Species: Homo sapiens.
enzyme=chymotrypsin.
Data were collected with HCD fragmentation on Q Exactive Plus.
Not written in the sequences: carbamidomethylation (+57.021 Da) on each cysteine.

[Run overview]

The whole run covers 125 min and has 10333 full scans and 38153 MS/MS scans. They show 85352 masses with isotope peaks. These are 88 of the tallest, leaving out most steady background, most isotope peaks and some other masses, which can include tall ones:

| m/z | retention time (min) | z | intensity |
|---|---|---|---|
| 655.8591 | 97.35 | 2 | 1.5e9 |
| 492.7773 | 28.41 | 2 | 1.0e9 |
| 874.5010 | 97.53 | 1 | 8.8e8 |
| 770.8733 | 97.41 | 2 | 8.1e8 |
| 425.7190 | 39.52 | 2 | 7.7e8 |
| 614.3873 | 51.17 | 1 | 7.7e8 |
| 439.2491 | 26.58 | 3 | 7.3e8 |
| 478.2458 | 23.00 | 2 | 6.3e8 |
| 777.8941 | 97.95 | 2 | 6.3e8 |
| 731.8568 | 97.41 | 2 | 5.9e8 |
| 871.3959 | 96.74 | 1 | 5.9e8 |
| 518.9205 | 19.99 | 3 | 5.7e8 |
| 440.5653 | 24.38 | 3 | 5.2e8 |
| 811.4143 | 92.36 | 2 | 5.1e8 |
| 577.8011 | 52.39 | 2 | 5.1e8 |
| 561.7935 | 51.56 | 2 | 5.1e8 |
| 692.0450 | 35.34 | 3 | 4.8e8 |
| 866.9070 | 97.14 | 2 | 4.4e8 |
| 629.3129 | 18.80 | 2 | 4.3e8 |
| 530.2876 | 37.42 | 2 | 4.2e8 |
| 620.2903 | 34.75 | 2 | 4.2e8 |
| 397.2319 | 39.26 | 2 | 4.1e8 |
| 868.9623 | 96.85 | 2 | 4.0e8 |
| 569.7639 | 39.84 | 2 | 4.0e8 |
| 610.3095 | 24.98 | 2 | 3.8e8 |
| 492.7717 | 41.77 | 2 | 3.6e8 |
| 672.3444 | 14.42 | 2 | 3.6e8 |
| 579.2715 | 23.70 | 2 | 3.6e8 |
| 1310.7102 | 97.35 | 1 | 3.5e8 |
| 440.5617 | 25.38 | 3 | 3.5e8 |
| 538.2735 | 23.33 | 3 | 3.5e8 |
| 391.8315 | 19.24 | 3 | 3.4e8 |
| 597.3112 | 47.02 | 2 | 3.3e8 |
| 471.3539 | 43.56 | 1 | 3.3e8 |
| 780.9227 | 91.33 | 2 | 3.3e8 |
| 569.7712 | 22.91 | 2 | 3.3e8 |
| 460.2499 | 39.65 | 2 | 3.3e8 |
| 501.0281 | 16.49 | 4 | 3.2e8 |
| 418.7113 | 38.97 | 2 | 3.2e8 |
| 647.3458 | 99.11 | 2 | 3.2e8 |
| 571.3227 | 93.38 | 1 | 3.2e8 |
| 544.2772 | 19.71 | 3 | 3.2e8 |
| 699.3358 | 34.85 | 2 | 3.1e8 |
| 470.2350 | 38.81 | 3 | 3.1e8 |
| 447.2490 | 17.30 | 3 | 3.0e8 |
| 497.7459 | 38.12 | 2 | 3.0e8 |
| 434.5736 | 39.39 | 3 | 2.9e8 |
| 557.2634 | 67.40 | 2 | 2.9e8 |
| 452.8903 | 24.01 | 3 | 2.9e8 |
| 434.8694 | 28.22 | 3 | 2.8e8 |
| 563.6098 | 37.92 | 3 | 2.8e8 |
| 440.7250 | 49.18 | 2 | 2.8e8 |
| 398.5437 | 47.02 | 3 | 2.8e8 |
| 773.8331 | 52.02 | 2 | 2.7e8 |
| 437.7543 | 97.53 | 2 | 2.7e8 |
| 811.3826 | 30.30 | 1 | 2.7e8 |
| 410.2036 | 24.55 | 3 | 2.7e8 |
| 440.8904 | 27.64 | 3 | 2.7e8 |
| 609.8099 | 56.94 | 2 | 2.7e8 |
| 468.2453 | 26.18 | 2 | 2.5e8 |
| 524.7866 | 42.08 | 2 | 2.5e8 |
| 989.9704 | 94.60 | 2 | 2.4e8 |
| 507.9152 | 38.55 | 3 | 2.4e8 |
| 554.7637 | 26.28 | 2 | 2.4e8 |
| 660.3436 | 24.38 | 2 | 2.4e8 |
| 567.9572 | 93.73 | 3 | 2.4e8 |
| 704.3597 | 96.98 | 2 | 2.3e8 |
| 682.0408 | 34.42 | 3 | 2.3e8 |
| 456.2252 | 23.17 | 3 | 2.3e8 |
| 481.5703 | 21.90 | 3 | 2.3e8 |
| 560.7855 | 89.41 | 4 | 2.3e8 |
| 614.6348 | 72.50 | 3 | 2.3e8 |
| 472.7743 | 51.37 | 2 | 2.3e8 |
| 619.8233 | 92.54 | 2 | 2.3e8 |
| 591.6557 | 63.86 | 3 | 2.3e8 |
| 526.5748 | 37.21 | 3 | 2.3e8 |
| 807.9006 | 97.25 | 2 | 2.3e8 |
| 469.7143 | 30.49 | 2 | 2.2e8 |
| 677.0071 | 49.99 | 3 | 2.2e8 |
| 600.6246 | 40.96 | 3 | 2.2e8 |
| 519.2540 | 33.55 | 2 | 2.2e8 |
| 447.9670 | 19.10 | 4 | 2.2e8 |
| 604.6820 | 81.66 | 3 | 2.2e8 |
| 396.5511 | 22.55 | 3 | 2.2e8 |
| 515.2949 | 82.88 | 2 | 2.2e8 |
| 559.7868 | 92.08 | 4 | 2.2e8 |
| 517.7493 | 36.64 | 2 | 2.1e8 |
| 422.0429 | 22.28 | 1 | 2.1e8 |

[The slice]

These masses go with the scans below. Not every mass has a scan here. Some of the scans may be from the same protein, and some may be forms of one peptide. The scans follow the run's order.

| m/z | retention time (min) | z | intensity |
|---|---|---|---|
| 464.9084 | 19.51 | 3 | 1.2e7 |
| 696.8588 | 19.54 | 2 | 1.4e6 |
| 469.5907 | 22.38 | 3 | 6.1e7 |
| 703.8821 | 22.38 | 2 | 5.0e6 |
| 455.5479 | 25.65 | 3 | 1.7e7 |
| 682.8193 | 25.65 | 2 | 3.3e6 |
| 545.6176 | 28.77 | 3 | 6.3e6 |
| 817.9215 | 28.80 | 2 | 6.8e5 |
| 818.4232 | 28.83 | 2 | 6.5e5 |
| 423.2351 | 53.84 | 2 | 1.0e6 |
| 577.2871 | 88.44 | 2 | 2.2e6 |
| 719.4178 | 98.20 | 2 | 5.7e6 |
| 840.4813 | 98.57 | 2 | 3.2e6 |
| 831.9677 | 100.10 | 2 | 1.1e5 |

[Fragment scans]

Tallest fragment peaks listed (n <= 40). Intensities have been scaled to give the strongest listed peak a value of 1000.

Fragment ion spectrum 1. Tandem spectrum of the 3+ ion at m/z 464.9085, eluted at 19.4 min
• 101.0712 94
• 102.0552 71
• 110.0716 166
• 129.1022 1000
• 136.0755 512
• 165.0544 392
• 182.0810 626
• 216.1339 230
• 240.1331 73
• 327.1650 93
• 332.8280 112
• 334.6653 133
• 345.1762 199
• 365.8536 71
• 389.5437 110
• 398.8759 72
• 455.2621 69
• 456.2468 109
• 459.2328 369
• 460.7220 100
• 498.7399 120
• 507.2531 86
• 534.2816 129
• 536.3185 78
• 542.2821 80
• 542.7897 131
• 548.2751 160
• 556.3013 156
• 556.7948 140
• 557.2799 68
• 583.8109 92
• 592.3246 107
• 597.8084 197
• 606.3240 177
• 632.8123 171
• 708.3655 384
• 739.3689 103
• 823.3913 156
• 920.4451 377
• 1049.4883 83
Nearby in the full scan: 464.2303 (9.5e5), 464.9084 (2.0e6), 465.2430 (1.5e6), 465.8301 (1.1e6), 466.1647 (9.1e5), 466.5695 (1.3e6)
Top hit: KSKEPDGDRVVY
Reliability: 99%
Alternatives: none found
From: CB1 cannabinoid receptor-interacting protein 1 (CNRIP1, Q96F85)
Fragment assignments: y1 at 182.0810, immonium Y at 136.0755, y6 at 708.3655, y8 at 920.4451, p-NH3+++ at 459.2328, b2 at 216.1339, int SKE at 345.1762, b11-NH3++ at 597.8084, b11++ at 606.3240, y11++ at 632.8123, b10-NH3++ at 548.2751, y7 at 823.3913, b6-NH3++ at 334.6653, b9-NH3++ at 498.7399, b4-NH3 at 456.2468, y8++ at 460.7220, int SKE-H2O at 327.1650, b9++ at 507.2531, y9 at 1049.4883, y4 at 536.3185, immonium E at 102.0552, b4-H2O at 455.2621

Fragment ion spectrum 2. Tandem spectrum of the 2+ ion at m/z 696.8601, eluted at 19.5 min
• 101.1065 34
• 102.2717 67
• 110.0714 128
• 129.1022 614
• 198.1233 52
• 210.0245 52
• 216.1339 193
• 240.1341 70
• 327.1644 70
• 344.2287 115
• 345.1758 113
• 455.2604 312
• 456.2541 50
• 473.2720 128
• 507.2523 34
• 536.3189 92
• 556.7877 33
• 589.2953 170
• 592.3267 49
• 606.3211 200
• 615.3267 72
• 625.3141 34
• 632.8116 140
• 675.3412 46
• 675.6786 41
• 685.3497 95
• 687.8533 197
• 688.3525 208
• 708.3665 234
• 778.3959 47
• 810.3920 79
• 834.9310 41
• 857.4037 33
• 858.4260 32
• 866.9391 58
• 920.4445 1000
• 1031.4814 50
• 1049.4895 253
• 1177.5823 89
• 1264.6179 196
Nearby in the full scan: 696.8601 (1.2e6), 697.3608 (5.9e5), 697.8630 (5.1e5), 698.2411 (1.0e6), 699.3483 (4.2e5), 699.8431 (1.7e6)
Same neutral mass as scan 1, in a different charge state and at about the same time. The peaks in common include that scan's b2, b9++, b11++, y4, y6, y8, y9 and y11++.
Top hit: KSKEPDGDRVVY
Reliability: 99%
Alternatives: none found
From: CB1 cannabinoid receptor-interacting protein 1 (CNRIP1, Q96F85)
Fragment assignments: y8 at 920.4445, b4-H2O at 455.2604, y9 at 1049.4895, y6 at 708.3665, p-H2O++ 13C at 688.3525, b11++ at 606.3211, p-H2O++ at 687.8533, y11 at 1264.6179, b2 at 216.1339, y10++ at 589.2953, y11++ at 632.8116, b4 at 473.2720, b3 at 344.2287, int SKE at 345.1758, b6 at 685.3497, y4 at 536.3189, y10 at 1177.5823, int SKE-H2O at 327.1644, b2-H2O at 198.1233, y9-H2O at 1031.4814, b9++ at 507.2523, a1 at 101.1065, b8 at 857.4037, b10++ at 556.7877

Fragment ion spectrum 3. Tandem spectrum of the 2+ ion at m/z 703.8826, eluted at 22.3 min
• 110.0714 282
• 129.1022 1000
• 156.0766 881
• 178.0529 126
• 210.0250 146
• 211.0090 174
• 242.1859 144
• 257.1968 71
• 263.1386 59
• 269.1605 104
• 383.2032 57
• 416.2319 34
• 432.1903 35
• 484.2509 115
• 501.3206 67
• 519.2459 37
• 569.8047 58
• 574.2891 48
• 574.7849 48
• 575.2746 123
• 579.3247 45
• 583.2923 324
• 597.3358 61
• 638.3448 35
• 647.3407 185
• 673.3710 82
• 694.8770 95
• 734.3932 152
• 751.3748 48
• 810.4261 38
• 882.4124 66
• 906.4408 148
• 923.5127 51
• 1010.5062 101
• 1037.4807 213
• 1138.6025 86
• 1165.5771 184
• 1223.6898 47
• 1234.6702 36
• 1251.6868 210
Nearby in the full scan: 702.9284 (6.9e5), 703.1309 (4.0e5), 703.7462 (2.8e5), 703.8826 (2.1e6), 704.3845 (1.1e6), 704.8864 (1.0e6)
Top hit: IKKMGDHLTNLH
Reliability: 99%
Alternatives: none found
From: Ferritin light chain (FTL, P02792)
Fragment assignments: y1 at 156.0766, y10++ at 583.2923, immonium H at 110.0714, y9 at 1037.4807, b11 at 1251.6868, y11++ at 647.3407, y10 at 1165.5771, y6 at 734.3932, y8 at 906.4408, b2 at 242.1859, y4 at 484.2509, y2 at 269.1605, p-H2O++ at 694.8770, b10 at 1138.6025, b6 at 673.3710, int KK at 257.1968, b4 at 501.3206, y5 at 597.3358, b10++ at 569.8047, y3 at 383.2032, b8 at 923.5127, y10-NH3++ at 574.7849, y10-H2O++ at 574.2891, a11 at 1223.6898, y5-H2O at 579.3247, b7 at 810.4261, y9++ at 519.2459, b11-NH3 at 1234.6702, int KMGD at 432.1903

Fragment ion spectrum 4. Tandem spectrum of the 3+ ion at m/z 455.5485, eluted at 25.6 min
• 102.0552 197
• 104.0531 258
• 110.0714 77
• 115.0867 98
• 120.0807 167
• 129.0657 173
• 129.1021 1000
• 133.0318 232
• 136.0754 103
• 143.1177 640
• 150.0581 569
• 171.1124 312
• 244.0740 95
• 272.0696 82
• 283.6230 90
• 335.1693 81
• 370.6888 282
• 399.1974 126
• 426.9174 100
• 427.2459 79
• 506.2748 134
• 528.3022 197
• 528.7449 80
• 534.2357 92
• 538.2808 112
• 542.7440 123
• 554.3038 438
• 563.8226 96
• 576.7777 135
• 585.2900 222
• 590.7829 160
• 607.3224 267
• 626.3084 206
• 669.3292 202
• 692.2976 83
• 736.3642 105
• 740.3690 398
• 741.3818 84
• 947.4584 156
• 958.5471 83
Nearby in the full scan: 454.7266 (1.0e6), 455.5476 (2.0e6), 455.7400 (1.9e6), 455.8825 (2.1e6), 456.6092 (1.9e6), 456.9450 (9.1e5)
Top hit: ECKPNETRSLM
Reliability: 99%
Alternatives: none found
From: CB1 cannabinoid receptor-interacting protein 1 (CNRIP1, Q96F85)
Fragment assignments: y1 at 150.0581, y5 at 607.3224, immonium M at 104.0531, a1 at 102.0552, y8 at 947.4584, y4 at 506.2748, b9-H2O++ at 542.7440, y9++ at 538.2808, y6 at 736.3642, b2-H2O at 272.0696

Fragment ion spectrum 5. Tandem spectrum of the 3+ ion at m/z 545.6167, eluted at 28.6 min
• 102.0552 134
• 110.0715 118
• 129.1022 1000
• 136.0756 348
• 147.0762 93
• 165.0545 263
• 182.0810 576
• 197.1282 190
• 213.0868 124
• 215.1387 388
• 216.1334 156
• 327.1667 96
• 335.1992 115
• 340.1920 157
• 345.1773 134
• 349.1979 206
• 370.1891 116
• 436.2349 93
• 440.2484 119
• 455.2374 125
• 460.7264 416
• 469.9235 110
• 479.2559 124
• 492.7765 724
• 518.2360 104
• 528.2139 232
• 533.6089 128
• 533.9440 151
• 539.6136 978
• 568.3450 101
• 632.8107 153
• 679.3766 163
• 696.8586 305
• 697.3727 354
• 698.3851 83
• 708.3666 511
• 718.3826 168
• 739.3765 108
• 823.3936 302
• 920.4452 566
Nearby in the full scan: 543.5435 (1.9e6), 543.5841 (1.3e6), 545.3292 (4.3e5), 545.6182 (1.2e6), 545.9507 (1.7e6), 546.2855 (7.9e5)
Against scan 2, the neutral mass is about 242.12 Da heavier. Shared peaks include scan 2's y6, y8 and y11++.
Top hit: ELKSKEPDGDRVVY
Reliability: 90%
Alternatives: none found
From: CB1 cannabinoid receptor-interacting protein 1 (CNRIP1, Q96F85)
Fragment assignments: p-H2O+++ at 539.6136, y1 at 182.0810, y8 at 920.4452, y6 at 708.3666, y8++ at 460.7264, a2 at 215.1387, immonium Y at 136.0756, y12++ at 696.8586, y7 at 823.3936, b6-H2O++ at 349.1979, b13-H2O++ at 718.3826, int KS at 216.1334, y11++ at 632.8107, a1 at 102.0552, int SKE at 345.1773, b8-H2O++ at 455.2374, int PD at 213.0868, b4-H2O at 440.2484, b5-H2O at 568.3450, int SKE-H2O at 327.1667

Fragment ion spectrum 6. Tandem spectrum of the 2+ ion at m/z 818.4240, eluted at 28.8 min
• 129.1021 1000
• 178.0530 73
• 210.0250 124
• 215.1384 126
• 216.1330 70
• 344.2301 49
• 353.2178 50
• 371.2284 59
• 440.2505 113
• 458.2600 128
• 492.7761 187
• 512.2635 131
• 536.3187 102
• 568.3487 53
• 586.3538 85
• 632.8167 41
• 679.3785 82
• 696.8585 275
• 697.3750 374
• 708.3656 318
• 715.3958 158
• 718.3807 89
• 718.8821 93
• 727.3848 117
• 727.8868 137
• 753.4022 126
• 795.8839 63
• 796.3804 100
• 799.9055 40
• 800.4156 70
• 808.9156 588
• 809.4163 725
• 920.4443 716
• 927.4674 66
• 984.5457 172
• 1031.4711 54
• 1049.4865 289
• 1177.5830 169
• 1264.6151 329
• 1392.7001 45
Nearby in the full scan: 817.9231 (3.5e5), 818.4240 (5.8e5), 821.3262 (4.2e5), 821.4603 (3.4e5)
Top hit: ELKSKEPDGDRVVY selected as M+1
Reliability: 99%
Alternatives: none found
From: CB1 cannabinoid receptor-interacting protein 1 (CNRIP1, Q96F85)
Fragment assignments: p-H2O++ 13C at 809.4163, y8 at 920.4443, p-H2O++ at 808.9156, y11 at 1264.6151, y6 at 708.3656, y9 at 1049.4865, y12++ at 696.8585, y10 at 1177.5830, b6 at 715.3958, b13++ 13C at 727.8868, b4 at 458.2600, a2 at 215.1384, y13++ at 753.4022, b13++ at 727.3848, b4-H2O at 440.2505, y4 at 536.3187, b13-H2O++ 13C at 718.8821, b13-H2O++ at 718.3807, b5 at 586.3538, int KS at 216.1330, b3 at 371.2284, y9-H2O at 1031.4711, b5-H2O at 568.3487, b3-H2O at 353.2178, int KSK at 344.2301, y12 at 1392.7001, y11++ at 632.8167

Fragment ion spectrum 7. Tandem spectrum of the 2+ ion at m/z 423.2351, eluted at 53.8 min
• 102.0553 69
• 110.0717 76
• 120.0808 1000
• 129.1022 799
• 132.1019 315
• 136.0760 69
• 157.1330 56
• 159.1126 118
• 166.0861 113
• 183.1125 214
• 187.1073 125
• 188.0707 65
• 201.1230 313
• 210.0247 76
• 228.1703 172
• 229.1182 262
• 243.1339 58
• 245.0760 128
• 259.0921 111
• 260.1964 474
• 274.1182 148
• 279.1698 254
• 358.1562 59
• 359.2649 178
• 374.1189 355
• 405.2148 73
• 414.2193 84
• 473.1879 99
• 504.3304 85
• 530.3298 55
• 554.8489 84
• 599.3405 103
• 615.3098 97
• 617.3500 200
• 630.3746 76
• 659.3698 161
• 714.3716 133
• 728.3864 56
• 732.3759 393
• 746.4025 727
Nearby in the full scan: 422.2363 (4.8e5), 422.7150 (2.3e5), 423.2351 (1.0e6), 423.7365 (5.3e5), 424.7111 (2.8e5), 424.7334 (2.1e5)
Top hit: LDEEVKL
Reliability: 98%
Alternatives: none found
From: Ferritin light chain (FTL, P02792) (or a close relative)
Fragment assignments: y2 at 260.1964, y6 at 732.3759, int DEE at 374.1189, y1 at 132.1019, a2 at 201.1230, b2 at 229.1182, y5 at 617.3500, y3 at 359.2649, b6 at 714.3716, y5-H2O at 599.3405, int DEEV at 473.1879, immonium E at 102.0553, b3 at 358.1562

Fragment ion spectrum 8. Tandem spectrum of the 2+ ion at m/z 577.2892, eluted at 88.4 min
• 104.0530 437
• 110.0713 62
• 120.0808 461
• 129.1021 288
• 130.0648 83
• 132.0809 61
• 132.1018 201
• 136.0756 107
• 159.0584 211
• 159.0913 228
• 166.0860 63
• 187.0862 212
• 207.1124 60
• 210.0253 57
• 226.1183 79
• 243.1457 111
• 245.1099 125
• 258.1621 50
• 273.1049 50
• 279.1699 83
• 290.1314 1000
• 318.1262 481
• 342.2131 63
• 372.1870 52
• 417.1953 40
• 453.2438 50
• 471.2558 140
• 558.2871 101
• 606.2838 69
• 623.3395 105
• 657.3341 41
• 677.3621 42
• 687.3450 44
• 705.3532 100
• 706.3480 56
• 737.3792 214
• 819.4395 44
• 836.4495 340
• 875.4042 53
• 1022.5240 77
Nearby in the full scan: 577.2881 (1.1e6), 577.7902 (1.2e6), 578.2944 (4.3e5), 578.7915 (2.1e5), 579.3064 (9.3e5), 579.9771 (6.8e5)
Top hit: MWVNKESFL
Reliability: 99%
Alternatives: none found
From: CB1 cannabinoid receptor-interacting protein 1 (CNRIP1, Q96F85)
Fragment assignments: a2 at 290.1314, b2 at 318.1262, immonium F at 120.0808, immonium M at 104.0530, y7 at 836.4495, immonium W at 159.0913, y6 at 737.3792, y1 at 132.1018, int VNKE at 471.2558, int NK at 243.1457, y5 at 623.3395, y2 at 279.1699, y8 at 1022.5240, int VNK at 342.2131, b7 at 875.4042, int NKE at 372.1870, b3 at 417.1953

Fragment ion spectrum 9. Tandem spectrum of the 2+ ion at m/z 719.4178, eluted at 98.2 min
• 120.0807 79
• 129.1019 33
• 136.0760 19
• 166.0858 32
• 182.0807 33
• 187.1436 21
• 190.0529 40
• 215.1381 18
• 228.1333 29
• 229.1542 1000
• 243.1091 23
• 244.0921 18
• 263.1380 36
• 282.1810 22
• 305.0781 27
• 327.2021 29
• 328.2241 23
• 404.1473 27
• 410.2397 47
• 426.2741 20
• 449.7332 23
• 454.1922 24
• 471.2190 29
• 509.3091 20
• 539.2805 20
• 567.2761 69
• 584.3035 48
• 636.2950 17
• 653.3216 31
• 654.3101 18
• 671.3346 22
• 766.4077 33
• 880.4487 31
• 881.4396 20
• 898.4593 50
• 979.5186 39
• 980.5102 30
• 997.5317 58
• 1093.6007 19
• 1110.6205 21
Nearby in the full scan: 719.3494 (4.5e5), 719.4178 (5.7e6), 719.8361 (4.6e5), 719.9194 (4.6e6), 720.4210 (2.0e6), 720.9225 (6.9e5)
Top hit: QVENISIGGVLVPL
Reliability: 99%
Alternatives: none found
From: CB1 cannabinoid receptor-interacting protein 1 (CNRIP1, Q96F85)
Fragment assignments: y2 at 229.1542, b5-NH3 at 567.2761, b10 at 997.5317, b9 at 898.4593, b5 at 584.3035, b10-H2O at 979.5186, b7-H2O at 766.4077, b9-H2O at 880.4487, b6-H2O at 653.3216, b10-NH3 at 980.5102, b2 at 228.1333, b4 at 471.2190, int IGGV at 327.2021, b4-NH3 at 454.1922, y3 at 328.2241, b6 at 671.3346, b11 at 1110.6205, b9-NH3 at 881.4396, b11-NH3 at 1093.6007, int EN at 244.0921, b6-NH3 at 654.3101

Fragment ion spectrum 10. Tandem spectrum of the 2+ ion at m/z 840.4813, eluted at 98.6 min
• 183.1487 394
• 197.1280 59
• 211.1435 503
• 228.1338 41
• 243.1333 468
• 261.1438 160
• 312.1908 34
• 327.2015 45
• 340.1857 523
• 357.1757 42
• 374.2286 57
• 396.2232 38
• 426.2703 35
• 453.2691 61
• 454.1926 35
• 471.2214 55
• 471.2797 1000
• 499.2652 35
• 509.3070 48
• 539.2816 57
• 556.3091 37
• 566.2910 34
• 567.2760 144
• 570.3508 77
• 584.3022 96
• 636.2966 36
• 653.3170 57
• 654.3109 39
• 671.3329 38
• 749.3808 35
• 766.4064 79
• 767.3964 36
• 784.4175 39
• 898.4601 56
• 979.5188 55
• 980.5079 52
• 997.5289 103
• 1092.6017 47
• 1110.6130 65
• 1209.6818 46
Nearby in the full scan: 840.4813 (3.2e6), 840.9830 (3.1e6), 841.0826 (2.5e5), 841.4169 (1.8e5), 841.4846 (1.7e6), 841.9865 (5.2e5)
Against scan 9, the neutral mass is about 242.13 Da heavier. Recurring here: that scan's b2, b4, b5, b6, b9, b10 and b11. Moved by the same mass: that scan's y2 to 471.2797 (y4 here), y3 to 570.3508 (y5 here).
Top hit: QVENISIGGVLVPLEL
Reliability: 99%
Alternatives: none found
From: CB1 cannabinoid receptor-interacting protein 1 (CNRIP1, Q96F85)
Fragment assignments: y4 at 471.2797, int PLE at 340.1857, int PL at 211.1435, y2-H2O at 243.1333, int PL-CO at 183.1487, y2 at 261.1438, b5-NH3 at 567.2760, b10 at 997.5289, b5 at 584.3022, b7-H2O at 766.4064, y5 at 570.3508, b11 at 1110.6130, y4-H2O at 453.2691, int VP at 197.1280, y3 at 374.2286, b6-H2O at 653.3170, b9 at 898.4601, b10-H2O at 979.5188, b4 at 471.2214, b10-NH3 at 980.5079, b11-H2O at 1092.6017, b12 at 1209.6818, int IGGV at 327.2015, b3 at 357.1757, b2 at 228.1338, b6-NH3 at 654.3109, b7 at 784.4175, b6 at 671.3329, a5 at 556.3091, b7-NH3 at 767.3964, b4-NH3 at 454.1926, b5-H2O at 566.2910

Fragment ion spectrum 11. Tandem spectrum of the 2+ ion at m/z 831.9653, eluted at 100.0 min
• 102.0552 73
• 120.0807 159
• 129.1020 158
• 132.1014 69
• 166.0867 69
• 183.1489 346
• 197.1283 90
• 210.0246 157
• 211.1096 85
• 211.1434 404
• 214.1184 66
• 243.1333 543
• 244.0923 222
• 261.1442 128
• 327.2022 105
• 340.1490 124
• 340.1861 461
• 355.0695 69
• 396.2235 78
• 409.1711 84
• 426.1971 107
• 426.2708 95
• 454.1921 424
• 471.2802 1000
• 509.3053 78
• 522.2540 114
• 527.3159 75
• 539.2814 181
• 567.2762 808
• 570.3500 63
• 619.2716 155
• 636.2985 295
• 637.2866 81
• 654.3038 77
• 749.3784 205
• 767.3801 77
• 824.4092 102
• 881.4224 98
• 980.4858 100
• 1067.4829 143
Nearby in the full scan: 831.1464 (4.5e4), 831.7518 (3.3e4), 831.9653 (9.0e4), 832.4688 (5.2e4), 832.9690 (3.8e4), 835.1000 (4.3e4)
Relative to scan 10, this peptide measures about 17.03 Da lighter. Recurring here: that scan's y2, y4 and y5. Shifted by that mass: scan 10's b3 to 340.1490, b4 to 454.1921, b5 to 567.2762, b6 to 654.3038, b7 to 767.3801.
Top hit: [Gln->pyro-Glu]-QVENISIGGVLVPLEL
Reliability: 99%
Alternatives: none found
From: CB1 cannabinoid receptor-interacting protein 1 (CNRIP1, Q96F85)
Fragment assignments: y4 at 471.2802, b5 at 567.2762, y2-H2O at 243.1333, int PLE at 340.1861, b4 at 454.1921, int PL at 211.1434, int PL-CO at 183.1489, b6-H2O at 636.2985, int EN at 244.0923, b7-H2O at 749.3784, a5 at 539.2814, y2 at 261.1442, b3 at 340.1490, a4 at 426.1971, int IGGV at 327.2022, b8 at 824.4092, b10 at 980.4858, b9 at 881.4224, int VP at 197.1283, b2 at 211.1096, b6-NH3 at 637.2866, b6 at 654.3038, b7 at 767.3801, immonium E at 102.0552, y1 at 132.1014, int GGV at 214.1184, y5 at 570.3500

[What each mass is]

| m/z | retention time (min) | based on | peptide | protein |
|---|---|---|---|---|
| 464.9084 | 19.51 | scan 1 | KSKEPDGDRVVY | CNRIP1 |
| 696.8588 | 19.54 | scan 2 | KSKEPDGDRVVY | CNRIP1 |
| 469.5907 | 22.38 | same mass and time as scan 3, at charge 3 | IKKMGDHLTNLH | FTL |
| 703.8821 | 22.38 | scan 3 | IKKMGDHLTNLH | FTL |
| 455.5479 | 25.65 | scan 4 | ECKPNETRSLM | CNRIP1 |
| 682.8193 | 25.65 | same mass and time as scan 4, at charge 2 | ECKPNETRSLM | CNRIP1 |
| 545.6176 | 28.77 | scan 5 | ELKSKEPDGDRVVY | CNRIP1 |
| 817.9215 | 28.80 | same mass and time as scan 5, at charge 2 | ELKSKEPDGDRVVY | CNRIP1 |
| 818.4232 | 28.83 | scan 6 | ELKSKEPDGDRVVY selected as M+1 | CNRIP1 |
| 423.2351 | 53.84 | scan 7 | LDEEVKL | FTL (or a close relative) |
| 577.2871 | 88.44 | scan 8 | MWVNKESFL | CNRIP1 |
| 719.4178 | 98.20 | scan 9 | QVENISIGGVLVPL | CNRIP1 |
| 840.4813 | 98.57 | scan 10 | QVENISIGGVLVPLEL | CNRIP1 |
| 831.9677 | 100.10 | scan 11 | [Gln->pyro-Glu]-QVENISIGGVLVPLEL | CNRIP1 |

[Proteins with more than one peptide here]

- Scans 1, 2, 4, 5, 6, 8, 9, 10 and 11: 6 peptides of CB1 cannabinoid receptor-interacting protein 1 (CNRIP1, Q96F85). These scans cover residues 58-85 and 146-164 of its 164 residues.
- Scans 3 and 7: 2 peptides of Ferritin light chain (FTL, P02792). These scans cover residues 135-153 of its 175 residues. 1 of the peptides could also come from a close relative.